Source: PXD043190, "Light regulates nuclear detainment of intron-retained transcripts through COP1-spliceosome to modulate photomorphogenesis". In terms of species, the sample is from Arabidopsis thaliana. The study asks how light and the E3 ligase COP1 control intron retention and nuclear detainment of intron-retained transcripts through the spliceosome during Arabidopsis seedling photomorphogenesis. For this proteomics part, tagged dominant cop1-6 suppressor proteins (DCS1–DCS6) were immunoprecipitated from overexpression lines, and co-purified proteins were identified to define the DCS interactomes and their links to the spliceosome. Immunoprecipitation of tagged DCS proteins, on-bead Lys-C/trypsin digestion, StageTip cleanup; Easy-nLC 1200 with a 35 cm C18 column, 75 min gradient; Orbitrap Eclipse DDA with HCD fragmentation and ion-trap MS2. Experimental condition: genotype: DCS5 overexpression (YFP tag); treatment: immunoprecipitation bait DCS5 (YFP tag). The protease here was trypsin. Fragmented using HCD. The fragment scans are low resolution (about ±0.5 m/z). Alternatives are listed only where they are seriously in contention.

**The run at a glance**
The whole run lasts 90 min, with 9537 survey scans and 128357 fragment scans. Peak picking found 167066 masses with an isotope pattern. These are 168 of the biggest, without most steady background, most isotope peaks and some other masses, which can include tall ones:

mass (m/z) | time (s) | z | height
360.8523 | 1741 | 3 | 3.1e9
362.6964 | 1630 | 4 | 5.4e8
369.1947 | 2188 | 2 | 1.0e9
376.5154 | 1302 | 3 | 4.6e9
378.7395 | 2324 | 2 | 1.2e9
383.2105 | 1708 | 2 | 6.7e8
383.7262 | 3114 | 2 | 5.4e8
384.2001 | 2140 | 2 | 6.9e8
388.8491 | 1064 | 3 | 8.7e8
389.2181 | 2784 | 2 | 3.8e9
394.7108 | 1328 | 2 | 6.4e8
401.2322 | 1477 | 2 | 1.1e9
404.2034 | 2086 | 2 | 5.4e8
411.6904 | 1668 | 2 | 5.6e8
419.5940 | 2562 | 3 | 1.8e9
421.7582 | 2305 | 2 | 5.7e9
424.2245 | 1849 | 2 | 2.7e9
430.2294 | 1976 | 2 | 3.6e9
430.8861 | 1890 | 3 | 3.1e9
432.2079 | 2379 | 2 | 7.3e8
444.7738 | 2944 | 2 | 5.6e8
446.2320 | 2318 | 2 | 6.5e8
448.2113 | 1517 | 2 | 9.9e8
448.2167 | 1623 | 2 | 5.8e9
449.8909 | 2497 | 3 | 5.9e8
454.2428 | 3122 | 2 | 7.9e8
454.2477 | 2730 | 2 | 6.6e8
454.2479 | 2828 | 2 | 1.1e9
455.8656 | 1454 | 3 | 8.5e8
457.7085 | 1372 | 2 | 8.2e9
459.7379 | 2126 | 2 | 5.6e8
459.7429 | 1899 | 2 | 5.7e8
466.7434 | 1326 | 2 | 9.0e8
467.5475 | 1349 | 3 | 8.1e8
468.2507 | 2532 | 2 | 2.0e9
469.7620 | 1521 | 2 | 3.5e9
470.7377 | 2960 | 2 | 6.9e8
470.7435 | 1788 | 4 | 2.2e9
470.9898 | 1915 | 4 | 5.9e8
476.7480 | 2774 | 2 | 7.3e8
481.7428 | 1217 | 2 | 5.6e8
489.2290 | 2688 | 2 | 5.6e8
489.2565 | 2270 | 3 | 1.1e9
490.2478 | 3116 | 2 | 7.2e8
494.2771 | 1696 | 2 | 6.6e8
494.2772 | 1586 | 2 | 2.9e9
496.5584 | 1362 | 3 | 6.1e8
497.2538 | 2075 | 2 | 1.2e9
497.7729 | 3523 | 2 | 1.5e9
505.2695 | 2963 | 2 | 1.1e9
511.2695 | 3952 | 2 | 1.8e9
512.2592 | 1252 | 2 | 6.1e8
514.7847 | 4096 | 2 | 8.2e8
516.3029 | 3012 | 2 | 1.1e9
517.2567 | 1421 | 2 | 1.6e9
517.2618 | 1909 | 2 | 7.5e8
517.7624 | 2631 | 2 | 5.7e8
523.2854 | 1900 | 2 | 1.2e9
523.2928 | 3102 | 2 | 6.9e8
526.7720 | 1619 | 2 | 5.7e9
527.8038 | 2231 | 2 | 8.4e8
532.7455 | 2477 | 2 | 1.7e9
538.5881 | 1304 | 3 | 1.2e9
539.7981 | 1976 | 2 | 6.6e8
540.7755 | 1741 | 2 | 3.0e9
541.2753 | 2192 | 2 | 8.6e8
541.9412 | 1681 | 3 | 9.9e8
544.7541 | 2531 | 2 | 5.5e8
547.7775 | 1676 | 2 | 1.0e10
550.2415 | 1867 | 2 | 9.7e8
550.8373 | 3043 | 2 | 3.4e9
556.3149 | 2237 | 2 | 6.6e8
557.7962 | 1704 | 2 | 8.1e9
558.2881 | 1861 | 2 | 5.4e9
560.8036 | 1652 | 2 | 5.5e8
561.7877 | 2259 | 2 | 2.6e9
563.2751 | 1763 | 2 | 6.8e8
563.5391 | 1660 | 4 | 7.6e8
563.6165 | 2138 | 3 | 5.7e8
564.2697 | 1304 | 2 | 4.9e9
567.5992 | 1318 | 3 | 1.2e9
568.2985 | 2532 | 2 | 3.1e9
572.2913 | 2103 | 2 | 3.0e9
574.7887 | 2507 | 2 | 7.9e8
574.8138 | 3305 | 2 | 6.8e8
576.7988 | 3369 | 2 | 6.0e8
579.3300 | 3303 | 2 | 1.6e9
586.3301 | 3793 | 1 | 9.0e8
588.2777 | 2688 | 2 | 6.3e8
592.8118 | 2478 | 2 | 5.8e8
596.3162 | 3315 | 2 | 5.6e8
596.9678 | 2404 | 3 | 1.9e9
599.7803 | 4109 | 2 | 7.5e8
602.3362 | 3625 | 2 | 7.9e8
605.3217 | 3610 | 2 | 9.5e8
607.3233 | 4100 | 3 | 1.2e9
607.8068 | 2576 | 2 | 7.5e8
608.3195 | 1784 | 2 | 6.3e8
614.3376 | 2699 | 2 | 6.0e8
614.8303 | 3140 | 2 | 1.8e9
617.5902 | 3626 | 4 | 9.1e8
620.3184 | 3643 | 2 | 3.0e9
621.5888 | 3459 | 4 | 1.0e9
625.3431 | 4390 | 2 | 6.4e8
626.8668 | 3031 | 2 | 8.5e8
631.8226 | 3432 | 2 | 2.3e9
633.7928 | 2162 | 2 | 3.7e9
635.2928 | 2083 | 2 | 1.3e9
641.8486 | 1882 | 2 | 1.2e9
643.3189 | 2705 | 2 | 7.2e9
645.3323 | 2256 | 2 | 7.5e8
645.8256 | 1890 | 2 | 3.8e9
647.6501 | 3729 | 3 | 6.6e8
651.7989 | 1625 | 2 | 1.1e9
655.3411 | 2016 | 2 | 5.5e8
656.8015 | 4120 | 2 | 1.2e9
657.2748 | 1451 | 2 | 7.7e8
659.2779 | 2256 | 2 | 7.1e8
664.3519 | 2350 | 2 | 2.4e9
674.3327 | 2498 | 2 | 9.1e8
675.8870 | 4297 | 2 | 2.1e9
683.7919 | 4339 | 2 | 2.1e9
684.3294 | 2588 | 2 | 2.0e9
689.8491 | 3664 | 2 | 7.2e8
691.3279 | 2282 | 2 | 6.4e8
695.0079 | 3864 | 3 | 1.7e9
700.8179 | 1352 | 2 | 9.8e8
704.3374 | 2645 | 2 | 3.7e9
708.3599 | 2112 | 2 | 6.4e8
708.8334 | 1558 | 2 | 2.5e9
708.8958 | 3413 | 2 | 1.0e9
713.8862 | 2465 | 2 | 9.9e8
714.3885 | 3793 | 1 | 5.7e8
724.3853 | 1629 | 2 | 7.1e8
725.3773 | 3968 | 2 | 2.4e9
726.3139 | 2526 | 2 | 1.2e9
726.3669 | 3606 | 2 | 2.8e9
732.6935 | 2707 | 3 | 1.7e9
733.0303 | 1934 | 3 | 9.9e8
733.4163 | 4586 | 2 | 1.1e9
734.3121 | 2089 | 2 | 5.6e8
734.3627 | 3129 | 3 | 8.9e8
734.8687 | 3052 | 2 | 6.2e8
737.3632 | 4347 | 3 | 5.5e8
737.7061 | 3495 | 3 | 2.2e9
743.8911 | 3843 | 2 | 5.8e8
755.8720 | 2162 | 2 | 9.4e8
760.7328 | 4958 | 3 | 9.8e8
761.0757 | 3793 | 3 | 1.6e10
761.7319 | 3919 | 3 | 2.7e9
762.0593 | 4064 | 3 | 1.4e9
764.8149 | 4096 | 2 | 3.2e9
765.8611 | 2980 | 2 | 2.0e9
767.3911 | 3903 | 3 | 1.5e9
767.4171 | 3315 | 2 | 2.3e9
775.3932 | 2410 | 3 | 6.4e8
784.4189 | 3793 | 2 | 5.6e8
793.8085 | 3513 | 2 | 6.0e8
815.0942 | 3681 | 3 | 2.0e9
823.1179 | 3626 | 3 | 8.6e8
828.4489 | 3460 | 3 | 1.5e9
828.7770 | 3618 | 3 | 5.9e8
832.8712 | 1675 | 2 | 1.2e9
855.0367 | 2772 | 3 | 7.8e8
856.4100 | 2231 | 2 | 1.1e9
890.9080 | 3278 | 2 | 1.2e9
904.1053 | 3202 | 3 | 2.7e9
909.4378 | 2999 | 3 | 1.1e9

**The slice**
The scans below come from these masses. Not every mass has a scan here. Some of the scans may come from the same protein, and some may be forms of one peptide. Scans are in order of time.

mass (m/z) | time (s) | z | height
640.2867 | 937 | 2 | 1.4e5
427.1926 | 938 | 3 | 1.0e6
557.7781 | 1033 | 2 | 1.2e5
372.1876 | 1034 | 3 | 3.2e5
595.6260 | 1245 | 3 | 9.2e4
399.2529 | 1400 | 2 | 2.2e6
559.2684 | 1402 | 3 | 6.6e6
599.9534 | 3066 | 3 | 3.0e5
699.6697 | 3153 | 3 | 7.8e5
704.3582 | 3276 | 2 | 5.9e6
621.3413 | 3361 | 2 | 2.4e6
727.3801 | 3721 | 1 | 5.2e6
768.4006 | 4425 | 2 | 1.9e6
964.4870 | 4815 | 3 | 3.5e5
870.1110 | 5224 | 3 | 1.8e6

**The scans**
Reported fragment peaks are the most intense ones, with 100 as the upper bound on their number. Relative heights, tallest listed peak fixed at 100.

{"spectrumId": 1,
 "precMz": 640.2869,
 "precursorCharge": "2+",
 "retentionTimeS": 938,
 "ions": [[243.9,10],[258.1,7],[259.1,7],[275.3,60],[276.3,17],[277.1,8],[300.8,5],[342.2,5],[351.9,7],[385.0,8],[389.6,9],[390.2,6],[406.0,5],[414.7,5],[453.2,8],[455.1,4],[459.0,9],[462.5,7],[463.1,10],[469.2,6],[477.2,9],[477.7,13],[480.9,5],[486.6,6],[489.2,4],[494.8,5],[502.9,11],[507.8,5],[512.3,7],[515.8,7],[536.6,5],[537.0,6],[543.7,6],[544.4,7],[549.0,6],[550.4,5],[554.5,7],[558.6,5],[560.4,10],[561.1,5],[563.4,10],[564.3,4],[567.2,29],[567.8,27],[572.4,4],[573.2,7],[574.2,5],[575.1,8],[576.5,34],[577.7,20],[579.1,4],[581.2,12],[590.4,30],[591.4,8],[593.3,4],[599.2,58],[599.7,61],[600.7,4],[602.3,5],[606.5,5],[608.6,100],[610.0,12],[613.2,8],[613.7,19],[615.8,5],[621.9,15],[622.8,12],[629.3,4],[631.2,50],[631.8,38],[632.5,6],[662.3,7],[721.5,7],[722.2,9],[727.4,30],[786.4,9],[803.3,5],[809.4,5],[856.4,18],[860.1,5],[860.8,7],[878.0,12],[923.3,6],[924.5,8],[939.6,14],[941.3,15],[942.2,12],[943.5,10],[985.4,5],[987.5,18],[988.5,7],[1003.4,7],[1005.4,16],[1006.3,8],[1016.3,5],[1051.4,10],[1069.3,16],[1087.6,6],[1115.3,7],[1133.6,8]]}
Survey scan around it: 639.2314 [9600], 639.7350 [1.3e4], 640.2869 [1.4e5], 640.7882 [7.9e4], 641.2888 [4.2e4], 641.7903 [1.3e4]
Assignment: EM(ox)M(ox)EHLSDKK
Probability correct: 0.99
Peaks accounted for:
y_2	275.3
y_3	390.2
y_4	477.2
y_5	590.4
y_6	727.4
y_7	856.4
y_8	1003.4
b_6	803.3
b_8	1005.4
y_5-H2O	572.4
b_9 or y_9-NH3	1133.6
prec-H2O++	631.2
y_5 13C	591.4
b_8 13C	1006.3

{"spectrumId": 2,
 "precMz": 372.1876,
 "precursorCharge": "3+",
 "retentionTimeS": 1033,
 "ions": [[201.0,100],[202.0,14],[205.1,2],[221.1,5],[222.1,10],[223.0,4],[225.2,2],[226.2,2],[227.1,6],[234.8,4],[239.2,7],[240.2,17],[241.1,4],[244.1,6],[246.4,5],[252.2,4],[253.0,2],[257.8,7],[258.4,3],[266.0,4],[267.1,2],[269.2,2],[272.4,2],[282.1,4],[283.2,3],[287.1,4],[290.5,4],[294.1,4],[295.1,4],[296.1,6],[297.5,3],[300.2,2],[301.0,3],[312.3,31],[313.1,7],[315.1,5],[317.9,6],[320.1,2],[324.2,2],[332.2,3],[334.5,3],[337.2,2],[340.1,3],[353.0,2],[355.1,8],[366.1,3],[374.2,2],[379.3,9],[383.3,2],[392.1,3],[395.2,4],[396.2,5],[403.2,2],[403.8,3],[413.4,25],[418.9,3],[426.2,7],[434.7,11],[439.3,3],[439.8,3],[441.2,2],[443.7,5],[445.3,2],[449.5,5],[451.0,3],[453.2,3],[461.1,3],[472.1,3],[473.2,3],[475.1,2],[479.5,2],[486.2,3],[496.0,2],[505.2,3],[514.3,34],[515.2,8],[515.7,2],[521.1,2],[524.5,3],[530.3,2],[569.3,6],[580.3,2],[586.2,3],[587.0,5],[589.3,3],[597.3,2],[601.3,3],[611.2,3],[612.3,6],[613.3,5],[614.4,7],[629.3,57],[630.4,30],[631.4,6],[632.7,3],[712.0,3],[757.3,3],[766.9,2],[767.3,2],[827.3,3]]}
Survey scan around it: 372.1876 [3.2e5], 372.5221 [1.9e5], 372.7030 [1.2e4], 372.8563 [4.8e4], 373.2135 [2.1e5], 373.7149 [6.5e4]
Assignment: DLEKDTTHR
Probability correct: 0.99
Peaks accounted for:
y_2	312.3
y_3	413.4
y_4	514.3
y_5	629.3
y_6++	379.3
b_5	601.3
y_7-H2O++	434.7
a_2	201.0
y_4 13C	515.2
y_5 13C	630.4

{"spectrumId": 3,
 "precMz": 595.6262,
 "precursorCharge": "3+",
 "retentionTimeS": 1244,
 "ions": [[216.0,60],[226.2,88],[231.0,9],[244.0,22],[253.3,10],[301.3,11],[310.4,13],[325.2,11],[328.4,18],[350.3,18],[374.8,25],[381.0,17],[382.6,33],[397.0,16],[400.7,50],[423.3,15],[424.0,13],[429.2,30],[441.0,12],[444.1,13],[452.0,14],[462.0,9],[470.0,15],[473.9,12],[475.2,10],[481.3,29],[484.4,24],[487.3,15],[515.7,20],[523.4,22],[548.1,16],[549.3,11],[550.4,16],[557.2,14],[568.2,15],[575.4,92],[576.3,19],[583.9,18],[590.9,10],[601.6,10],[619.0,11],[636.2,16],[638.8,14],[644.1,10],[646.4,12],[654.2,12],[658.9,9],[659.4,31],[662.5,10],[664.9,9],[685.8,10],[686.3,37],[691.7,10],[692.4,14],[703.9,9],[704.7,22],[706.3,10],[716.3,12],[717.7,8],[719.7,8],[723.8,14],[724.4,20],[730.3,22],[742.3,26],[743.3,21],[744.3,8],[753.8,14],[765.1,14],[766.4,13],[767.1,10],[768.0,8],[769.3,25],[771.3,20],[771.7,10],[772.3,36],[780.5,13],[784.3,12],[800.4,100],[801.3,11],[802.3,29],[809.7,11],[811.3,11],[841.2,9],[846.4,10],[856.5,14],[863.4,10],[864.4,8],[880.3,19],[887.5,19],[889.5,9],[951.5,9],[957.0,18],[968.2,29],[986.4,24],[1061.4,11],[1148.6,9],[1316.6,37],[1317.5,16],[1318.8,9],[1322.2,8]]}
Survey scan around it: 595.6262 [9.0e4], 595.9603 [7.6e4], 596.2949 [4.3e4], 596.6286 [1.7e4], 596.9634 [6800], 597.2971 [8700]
Assignment: NEPKPASSSSPQPTETK
Probability correct: 0.99
Peaks accounted for:
y_5	575.4
y_7	800.4
y_7++	400.7
y_8	887.5
y_10	1061.4
y_11	1148.6
y_13	1316.6
y_13++	658.9
y_15++	771.7
b_2	244.0
b_7	724.4
b_15++	769.3
y_6-NH3	686.3
b_7-H2O	706.3
a_2	216.0
b_2-H2O or b_4-H2O++	226.2
y_5 13C	576.3
y_7 13C	801.3
y_13 13C	1317.5

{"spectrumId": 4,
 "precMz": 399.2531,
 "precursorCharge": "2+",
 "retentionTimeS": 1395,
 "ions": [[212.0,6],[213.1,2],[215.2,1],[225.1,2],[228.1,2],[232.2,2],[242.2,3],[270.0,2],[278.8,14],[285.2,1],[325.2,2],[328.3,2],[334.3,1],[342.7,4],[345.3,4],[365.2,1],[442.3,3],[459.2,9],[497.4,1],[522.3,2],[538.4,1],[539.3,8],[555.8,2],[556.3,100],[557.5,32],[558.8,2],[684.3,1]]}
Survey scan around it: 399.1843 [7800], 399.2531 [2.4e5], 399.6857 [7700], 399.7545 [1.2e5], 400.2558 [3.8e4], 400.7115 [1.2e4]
Assignment: LKPNLGR
Probability correct: 0.99
Peaks accounted for:
y_2	232.2
y_3	345.3
y_4	459.2
y_5	556.3
y_5++	278.8
y_6++	342.7
b_2	242.2
y_3-NH3	328.3
y_4-NH3	442.3
y_5-NH3	539.3
y_5 13C	557.5

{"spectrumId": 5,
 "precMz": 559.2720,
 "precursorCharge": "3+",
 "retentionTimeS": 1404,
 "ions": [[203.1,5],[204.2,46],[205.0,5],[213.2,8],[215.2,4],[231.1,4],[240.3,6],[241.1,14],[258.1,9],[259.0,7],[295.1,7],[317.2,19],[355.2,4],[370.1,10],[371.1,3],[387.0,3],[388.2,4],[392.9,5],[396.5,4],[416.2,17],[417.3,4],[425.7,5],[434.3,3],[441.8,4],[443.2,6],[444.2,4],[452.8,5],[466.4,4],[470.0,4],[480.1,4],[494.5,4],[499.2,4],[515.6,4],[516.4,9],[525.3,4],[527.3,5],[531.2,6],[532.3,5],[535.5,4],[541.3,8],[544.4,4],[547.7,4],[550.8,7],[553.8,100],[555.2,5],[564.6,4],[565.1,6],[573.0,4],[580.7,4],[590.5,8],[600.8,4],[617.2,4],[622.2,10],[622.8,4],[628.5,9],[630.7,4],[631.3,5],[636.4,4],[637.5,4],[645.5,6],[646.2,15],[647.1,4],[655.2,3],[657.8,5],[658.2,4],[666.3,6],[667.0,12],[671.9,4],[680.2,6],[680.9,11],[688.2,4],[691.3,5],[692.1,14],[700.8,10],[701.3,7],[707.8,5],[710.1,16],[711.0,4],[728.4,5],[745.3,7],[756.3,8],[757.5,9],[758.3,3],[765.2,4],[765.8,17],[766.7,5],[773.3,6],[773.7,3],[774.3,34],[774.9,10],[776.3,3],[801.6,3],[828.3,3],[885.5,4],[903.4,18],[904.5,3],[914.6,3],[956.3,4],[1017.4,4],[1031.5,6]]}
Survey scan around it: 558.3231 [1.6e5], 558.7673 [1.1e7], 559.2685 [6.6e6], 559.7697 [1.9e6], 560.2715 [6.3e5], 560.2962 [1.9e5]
Assignment: KEEEEKEQDDVLGK
Probability correct: 0.99
Peaks accounted for:
y_2	204.2
y_3	317.2
y_4	416.2
y_6	646.2
y_8	903.4
y_9	1031.5
y_9++	516.4
y_12++	710.1
y_13++	774.9
b_2	258.1
b_6	773.3
y_12-H2O++	700.8
b_2-NH3	241.1
b_3-NH3	370.1
b_4-NH3	499.2
b_10-NH3++ or b_10-H2O++	622.2
b_6-NH3 or b_13-H2O++	756.3
b_3-NH3 13C	371.1
y_4 13C	417.3
y_6 13C	647.1
y_8 13C	904.5

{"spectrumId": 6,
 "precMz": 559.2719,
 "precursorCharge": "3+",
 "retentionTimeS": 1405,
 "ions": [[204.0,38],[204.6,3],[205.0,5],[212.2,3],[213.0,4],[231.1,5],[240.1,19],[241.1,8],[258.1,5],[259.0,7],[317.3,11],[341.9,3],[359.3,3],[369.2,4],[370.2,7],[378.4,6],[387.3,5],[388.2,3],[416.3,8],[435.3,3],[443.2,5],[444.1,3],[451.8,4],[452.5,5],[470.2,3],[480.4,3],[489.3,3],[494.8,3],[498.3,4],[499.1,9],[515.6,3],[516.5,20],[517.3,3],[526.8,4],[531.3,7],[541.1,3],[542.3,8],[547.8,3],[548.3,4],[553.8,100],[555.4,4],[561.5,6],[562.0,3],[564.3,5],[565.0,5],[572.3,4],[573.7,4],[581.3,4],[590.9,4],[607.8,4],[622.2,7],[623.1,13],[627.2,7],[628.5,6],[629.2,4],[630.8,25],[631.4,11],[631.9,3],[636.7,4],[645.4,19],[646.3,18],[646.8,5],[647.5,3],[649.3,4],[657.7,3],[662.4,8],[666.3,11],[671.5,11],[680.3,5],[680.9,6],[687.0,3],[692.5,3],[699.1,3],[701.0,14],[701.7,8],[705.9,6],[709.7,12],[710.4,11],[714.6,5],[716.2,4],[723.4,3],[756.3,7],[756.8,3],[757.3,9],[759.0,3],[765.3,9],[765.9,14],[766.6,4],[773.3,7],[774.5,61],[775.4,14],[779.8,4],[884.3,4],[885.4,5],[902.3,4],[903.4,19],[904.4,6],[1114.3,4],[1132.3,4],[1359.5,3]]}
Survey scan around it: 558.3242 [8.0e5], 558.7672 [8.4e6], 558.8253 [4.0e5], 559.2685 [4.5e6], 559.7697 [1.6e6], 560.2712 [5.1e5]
The same precursor as scan 5 and at about the same time. The peaks in common include scan 5's b_2, b_6, y_2, y_3, y_4, y_8 and y_12++.
Assignment: KEEEEKEQDDVLGK
Probability correct: 0.99
Peaks accounted for:
y_2	204.0
y_3	317.3
y_4	416.3
y_5	531.3
y_8	903.4
y_12++	709.7
b_2	258.1
b_6	773.3
b_7	902.3
b_10++	630.8
b_11	1359.5
y_12-H2O++	701.0
b_2-H2O	240.1
b_3-H2O	369.2
b_3-NH3	370.2
b_4-H2O	498.3
b_4-NH3	499.1
b_11-H2O++	671.5
a_3	359.3
b_5 or y_11++	645.4
y_7-NH3 or b_13-NH3++	757.3
b_13++ or y_13-H2O++	765.3
y_7 or y_13++	774.5
prec-H2O+++	553.8
y_8 13C	904.4

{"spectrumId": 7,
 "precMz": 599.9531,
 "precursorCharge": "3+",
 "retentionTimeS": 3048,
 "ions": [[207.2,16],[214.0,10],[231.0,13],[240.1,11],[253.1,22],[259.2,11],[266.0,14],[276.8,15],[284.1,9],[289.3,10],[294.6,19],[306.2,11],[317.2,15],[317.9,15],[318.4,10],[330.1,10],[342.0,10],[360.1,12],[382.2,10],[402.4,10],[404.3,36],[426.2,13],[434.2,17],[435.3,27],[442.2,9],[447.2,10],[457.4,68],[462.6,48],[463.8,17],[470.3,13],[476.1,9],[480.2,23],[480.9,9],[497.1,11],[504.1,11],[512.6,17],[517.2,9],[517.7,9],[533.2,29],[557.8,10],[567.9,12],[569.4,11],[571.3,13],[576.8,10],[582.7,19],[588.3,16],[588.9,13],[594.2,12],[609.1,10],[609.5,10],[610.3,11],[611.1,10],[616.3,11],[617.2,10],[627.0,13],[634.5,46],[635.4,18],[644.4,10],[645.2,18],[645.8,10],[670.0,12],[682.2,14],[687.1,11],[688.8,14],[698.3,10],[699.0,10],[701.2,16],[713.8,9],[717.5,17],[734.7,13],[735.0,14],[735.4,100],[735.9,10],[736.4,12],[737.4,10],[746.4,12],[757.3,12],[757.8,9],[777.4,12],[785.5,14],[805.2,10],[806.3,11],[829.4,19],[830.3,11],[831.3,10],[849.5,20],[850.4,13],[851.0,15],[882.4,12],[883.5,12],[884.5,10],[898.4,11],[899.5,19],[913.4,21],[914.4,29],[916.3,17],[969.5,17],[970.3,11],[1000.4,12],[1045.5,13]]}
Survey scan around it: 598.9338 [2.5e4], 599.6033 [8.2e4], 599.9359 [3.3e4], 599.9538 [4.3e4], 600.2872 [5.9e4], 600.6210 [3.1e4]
Assignment: MLHDFGQSFTTESGIK
Probability correct: 0.99
Peaks accounted for:
y_3	317.2
y_4	404.3
y_5	533.2
y_6	634.5
y_7	735.4
y_8	882.4
y_9	969.5
y_14++	777.4
b_3	382.2
b_4	497.1
b_5	644.4
b_6	701.2
b_7	829.4
b_8	916.3
y_6 13C	635.4
b_7 13C	830.3
y_9 13C	970.3

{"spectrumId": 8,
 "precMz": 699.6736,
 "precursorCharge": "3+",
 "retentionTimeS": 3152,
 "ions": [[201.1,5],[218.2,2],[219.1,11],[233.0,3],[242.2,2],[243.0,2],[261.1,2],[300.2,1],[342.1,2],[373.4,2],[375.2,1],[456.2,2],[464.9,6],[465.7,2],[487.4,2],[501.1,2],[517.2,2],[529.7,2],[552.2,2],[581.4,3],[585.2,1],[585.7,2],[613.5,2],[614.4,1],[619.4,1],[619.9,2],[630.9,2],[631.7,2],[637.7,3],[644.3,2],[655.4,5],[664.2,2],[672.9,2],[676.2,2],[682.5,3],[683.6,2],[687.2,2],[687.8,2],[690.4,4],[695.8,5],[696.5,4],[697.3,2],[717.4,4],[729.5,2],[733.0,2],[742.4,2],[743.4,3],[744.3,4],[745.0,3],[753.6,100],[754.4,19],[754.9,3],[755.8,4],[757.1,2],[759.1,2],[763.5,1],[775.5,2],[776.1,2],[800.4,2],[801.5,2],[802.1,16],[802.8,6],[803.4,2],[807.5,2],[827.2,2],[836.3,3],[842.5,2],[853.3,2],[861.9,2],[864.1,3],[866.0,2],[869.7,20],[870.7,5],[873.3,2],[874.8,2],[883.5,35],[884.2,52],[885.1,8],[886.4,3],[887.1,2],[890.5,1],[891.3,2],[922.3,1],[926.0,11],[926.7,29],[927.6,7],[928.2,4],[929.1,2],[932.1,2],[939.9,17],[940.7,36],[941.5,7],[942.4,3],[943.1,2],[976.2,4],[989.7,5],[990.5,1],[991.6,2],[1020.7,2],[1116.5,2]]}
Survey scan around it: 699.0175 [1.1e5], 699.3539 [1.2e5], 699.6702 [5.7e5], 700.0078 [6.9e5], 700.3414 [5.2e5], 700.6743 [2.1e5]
Assignment: none found

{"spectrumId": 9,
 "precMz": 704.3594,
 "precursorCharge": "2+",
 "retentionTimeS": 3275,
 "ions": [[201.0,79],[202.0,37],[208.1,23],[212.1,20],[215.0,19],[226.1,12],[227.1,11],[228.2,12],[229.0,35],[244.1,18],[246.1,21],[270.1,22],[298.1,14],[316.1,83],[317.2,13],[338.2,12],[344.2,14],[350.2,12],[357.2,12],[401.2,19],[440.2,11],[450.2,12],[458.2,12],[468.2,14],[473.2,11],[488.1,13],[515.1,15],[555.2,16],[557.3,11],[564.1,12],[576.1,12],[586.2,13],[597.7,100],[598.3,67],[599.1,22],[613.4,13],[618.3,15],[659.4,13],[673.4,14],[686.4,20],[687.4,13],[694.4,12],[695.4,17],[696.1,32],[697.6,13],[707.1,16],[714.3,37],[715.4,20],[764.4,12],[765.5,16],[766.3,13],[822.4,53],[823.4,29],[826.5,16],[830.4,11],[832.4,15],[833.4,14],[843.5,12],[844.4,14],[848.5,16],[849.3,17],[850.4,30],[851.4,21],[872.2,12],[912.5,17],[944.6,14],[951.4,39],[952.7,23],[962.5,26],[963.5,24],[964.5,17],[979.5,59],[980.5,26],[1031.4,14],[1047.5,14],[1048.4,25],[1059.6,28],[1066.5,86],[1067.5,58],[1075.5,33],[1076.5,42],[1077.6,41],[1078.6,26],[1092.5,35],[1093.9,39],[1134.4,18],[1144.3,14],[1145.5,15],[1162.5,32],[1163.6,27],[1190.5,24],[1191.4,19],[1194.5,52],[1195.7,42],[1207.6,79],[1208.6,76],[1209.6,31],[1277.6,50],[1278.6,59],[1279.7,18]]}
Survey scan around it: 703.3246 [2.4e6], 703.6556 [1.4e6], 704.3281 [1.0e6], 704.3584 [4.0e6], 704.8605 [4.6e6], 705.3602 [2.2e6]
Assignment: SLDIERPTYSNL
Probability correct: 0.99
Peaks accounted for:
y_2	246.1
y_6	694.4
y_7	850.4
y_8	979.5
y_9	1092.5
y_10	1207.6
b_2	201.0
b_3	316.1
b_6	714.3
b_8	912.5
b_9	1075.5
b_10	1162.5
y_2-H2O	228.2
b_3-H2O	298.1
b_10-NH3	1145.5
a_4	401.2
prec-H2O++	695.4
b_6 13C	715.4
y_8 13C	980.5
b_10 13C	1163.6
y_10 13C	1208.6

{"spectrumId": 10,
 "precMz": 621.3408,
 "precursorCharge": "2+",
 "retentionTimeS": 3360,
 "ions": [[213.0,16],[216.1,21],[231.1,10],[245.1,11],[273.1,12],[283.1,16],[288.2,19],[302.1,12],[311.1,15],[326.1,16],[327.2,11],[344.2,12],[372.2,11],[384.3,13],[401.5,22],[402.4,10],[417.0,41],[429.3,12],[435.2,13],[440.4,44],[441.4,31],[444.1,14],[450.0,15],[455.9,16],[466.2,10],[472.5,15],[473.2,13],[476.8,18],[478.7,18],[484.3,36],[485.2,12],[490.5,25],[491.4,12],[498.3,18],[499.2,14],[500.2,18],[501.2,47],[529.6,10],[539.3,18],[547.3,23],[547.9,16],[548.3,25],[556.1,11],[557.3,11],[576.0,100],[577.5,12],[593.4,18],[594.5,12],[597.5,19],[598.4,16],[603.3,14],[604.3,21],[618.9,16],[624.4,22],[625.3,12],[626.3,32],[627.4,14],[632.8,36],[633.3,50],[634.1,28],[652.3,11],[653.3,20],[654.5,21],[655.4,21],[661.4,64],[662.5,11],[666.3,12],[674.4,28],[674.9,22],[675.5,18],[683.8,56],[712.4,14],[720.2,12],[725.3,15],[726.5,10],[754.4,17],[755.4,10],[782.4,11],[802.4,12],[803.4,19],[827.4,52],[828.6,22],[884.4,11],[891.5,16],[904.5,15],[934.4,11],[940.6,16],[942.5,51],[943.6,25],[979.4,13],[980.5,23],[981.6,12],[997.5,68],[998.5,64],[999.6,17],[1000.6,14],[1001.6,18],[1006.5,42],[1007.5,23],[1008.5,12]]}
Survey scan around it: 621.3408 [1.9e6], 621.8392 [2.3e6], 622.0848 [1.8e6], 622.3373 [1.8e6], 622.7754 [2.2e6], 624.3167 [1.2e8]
Assignment: NTGVKPDDIGIL
Probability correct: 0.90
Peaks accounted for:
y_3	302.1
b_2	216.1
b_3	273.1
b_4	372.2
b_5	500.2
b_7	712.4
b_8	827.4
b_10	997.5
b_10-H2O	979.4
b_10-NH3	980.5
a_4	344.2
y_2 or a_3	245.1
b_8 13C	828.6
b_10-NH3 13C	981.6

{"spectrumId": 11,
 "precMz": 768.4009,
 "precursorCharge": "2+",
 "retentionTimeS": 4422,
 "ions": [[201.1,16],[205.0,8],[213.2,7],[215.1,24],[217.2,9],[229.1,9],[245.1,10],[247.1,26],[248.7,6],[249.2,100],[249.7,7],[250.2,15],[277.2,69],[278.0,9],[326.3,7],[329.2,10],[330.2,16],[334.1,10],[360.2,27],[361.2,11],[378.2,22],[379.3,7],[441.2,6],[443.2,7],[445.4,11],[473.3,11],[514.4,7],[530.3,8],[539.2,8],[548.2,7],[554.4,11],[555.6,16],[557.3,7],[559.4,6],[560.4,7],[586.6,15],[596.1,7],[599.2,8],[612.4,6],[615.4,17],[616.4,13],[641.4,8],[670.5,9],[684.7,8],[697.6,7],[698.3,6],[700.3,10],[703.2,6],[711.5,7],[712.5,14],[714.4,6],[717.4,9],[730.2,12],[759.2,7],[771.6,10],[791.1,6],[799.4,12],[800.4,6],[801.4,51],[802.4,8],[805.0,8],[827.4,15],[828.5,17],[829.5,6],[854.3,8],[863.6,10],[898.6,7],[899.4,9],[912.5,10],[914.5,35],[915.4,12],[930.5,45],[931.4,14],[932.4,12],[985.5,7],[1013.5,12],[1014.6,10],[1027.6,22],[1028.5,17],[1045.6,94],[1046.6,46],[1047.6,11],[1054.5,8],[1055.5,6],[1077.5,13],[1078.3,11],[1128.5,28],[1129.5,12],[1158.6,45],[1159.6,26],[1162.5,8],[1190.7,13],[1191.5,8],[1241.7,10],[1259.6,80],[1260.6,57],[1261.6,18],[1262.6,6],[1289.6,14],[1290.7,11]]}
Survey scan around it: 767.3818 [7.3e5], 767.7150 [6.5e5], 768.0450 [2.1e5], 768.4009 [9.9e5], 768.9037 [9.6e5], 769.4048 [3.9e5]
Assignment: YLTLDEADRLVDL
Probability correct: 0.99
Peaks accounted for:
y_2	247.1
y_5	615.4
y_7	801.4
y_8	930.5
y_9	1045.6
y_10	1158.6
y_11	1259.6
b_2	277.2
b_3	378.2
b_9	1077.5
b_10	1190.7
b_11	1289.6
y_2-H2O	229.1
y_4-H2O	441.2
y_8-H2O	912.5
y_9-H2O	1027.6
b_3-H2O	360.2
b_4-H2O	473.3
b_6-H2O	717.4
a_2	249.2
b_3 13C	379.3
y_7 13C	802.4
y_8 13C	931.4
y_9 13C	1046.6
b_9 13C	1078.3
y_10 13C	1159.6
b_10 13C	1191.5
y_11 13C	1260.6
b_11 13C	1290.7

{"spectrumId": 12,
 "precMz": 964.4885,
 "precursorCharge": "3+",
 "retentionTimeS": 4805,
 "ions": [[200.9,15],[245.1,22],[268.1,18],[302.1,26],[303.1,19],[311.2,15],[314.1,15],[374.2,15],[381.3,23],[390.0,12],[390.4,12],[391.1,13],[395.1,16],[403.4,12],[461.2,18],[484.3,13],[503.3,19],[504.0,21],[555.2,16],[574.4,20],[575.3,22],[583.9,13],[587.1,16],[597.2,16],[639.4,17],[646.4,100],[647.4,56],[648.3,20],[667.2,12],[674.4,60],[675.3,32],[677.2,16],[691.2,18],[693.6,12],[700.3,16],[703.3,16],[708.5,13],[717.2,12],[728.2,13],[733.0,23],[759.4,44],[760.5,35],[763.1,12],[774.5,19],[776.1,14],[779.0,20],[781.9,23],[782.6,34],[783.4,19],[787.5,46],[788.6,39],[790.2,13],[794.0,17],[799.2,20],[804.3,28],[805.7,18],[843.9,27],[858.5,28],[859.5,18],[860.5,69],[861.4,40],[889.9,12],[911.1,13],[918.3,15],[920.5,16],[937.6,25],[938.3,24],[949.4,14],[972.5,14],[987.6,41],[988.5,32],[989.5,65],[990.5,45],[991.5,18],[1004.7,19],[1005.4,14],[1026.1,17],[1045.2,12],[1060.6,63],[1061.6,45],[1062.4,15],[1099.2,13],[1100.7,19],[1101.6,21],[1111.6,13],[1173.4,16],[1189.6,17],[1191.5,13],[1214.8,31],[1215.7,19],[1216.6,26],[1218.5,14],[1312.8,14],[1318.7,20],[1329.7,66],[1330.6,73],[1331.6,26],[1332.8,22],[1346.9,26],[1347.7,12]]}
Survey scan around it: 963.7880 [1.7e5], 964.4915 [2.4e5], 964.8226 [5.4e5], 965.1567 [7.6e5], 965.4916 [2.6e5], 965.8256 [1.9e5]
Assignment: (pyro)-QRIPPVLAELNDPM(ox)EEAETIANASGVK
Probability correct: 0.99
Peaks accounted for:
y_7	646.4
y_8	759.4
y_9	860.5
y_10	989.5
y_11	1060.6
y_12	1189.6
y_13	1318.7
y_15++	781.9
y_25++	1312.8
b_2	268.1
b_3	381.3
b_6	674.4
b_8	858.5
b_9	987.6
b_10	1100.7
b_11	1214.8
b_12	1329.7
y_10-NH3	972.5
y_5 or b_4-NH3	461.2
y_6 or b_5	575.3
b_7 or b_14++	787.5
y_7 13C	647.4
b_6 13C	675.3
b_8 13C	859.5
y_9 13C	861.4
b_9 13C	988.5
y_10 13C	990.5
y_11 13C	1061.6
b_11 13C	1215.7

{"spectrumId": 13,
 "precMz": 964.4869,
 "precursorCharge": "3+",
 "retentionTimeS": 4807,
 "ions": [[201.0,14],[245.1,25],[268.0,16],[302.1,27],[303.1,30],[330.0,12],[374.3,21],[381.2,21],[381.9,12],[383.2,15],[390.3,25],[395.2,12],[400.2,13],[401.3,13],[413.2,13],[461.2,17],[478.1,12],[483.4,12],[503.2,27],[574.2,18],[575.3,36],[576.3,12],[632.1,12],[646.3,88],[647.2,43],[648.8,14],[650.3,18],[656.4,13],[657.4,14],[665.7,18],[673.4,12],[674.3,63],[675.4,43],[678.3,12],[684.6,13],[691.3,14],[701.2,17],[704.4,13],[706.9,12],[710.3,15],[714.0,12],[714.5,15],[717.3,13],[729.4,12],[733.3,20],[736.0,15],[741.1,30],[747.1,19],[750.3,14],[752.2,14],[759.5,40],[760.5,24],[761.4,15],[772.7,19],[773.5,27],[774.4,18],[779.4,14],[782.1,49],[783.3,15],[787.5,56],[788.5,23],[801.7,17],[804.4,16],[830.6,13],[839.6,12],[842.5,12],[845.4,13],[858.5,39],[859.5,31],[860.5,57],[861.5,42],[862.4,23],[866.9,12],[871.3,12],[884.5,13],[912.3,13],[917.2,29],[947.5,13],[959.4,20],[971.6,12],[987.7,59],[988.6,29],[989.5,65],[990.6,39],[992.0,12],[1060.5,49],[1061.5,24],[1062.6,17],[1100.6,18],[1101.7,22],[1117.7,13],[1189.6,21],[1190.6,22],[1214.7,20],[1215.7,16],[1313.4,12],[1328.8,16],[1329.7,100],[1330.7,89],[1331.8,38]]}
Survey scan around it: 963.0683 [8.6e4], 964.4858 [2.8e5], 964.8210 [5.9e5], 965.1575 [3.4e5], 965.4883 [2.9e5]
The same precursor as scan 12 and at about the same time. The peaks in common include scan 12's b_12, y_7, y_8, y_9, y_10, y_11, y_12 and y_15++.
Assignment: (pyro)-QRIPPVLAELNDPM(ox)EEAETIANASGVK
Probability correct: 0.99
Peaks accounted for:
y_3	303.1
y_4	390.3
y_7	646.3
y_8	759.5
y_9	860.5
y_10	989.5
y_11	1060.5
y_12	1189.6
y_14++	733.3
y_15++	782.1
y_16++	839.6
b_3	381.2
b_6	674.3
b_8	858.5
b_9	987.7
b_10	1100.6
b_11	1214.7
b_12	1329.7
b_13++	714.0
y_9-H2O	842.5
b_6-H2O	656.4
b_6-NH3	657.4
y_5 or b_4-NH3	461.2
y_6 or b_5	575.3
b_7 or b_14++	787.5
y_7 13C	647.2
y_8 13C	760.5
b_9 13C	988.6
y_10 13C	990.6
y_11 13C	1061.5
b_11 13C	1215.7
b_12 13C	1330.7

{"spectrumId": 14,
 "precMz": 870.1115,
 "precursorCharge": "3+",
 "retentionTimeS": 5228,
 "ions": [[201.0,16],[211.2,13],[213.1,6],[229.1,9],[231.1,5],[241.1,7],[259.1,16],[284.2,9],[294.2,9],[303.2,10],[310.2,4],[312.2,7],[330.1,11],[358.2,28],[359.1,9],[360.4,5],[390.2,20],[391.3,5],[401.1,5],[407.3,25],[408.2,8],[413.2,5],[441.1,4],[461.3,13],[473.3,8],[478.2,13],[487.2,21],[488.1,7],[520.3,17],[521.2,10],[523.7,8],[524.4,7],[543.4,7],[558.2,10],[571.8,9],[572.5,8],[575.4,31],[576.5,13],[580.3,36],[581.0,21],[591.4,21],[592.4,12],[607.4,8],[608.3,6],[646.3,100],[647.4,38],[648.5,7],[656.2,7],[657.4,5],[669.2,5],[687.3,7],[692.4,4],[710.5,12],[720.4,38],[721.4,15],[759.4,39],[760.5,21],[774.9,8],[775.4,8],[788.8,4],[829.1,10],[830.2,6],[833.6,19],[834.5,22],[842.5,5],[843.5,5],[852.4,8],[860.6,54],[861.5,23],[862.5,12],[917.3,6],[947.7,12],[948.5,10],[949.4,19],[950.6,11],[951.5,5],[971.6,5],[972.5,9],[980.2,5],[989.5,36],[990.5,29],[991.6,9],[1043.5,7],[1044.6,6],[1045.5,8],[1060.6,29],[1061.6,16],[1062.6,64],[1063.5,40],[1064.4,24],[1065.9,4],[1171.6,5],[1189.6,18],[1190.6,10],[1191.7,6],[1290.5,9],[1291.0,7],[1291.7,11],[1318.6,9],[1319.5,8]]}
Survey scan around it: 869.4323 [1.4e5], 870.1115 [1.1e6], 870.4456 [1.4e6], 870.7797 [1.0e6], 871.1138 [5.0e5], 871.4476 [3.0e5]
Against scan 13, this peptide measures about 283.13 Da lighter. The peaks in common include that scan's y_3, y_4, y_7, y_8, y_9, y_10, y_11 and y_12.
Assignment: IPPVLAELNDPMEEAETIANASGVK
Probability correct: 0.99
Peaks accounted for:
y_3	303.2
y_4	390.2
y_5	461.3
y_6	575.4
y_7	646.3
y_8	759.4
y_9	860.6
y_10	989.5
y_11	1060.6
y_12	1189.6
y_13	1318.6
b_2	211.2
b_4	407.3
b_5	520.3
b_6	591.4
b_7	720.4
b_8	833.6
b_9	947.7
b_10	1062.6
b_11++	580.3
b_13++	710.5
b_14++	774.9
y_9-H2O	842.5
y_9-NH3	843.5
y_10-NH3	972.5
y_11-NH3	1043.5
y_12-H2O	1171.6
y_4 13C	391.3
b_4 13C	408.2
y_6 13C	576.5
y_7 13C	647.4
b_7 13C	721.4
y_8 13C	760.5
y_9 13C	861.5
y_10 13C	990.5
y_11 13C	1061.6
b_10 13C	1063.5
y_12 13C	1190.6
y_13 13C	1319.5

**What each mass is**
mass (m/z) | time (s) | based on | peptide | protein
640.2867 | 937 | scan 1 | EM(ox)M(ox)EHLSDKK | RH35
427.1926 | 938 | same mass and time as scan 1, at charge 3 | EM(ox)M(ox)EHLSDKK | RH35
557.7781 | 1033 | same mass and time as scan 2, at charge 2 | DLEKDTTHR | ABCE2
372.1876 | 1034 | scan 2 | DLEKDTTHR | ABCE2
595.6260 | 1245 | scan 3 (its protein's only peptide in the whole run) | NEPKPASSSSPQPTETK | hypothetical protein (A0A5S9XY13) (rests on one peptide)
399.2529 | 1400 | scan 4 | LKPNLGR | ABCE2 (or a close relative)
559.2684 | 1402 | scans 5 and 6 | KEEEEKEQDDVLGK | MDN1
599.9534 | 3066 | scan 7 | MLHDFGQSFTTESGIK | MDN1
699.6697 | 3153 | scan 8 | no label | -
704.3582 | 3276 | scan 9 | SLDIERPTYSNL | TUBA1
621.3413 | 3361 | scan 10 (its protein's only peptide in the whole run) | NTGVKPDDIGIL | KCS8 (rests on one peptide)
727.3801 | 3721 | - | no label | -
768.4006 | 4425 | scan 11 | YLTLDEADRLVDL | RH35
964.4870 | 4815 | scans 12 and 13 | (pyro)-QRIPPVLAELNDPM(ox)EEAETIANASGVK | RH35
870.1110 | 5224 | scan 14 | IPPVLAELNDPMEEAETIANASGVK | RH35

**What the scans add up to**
- Scans 1, 11, 12, 13 and 14: 4 peptides of DEAD-box ATP-dependent RNA helicase 35 (RH35, Q9LU46). These scans cover residues 80-89, 305-317 and 522-548 of its 591 residues.
- Scans 2 and 4: 2 peptides of ABC transporter E family member 2 (ABCE2, Q8LPJ4). These scans cover residues 78-86 and 127-133 of its 605 residues. 1 of the peptides could also come from a close relative.
- Scans 5, 6 and 7: 2 peptides of Midasin (MDN1, A0A1P8AUY4). These scans cover residues 4583-4596 and 5238-5253 of its 5400 residues.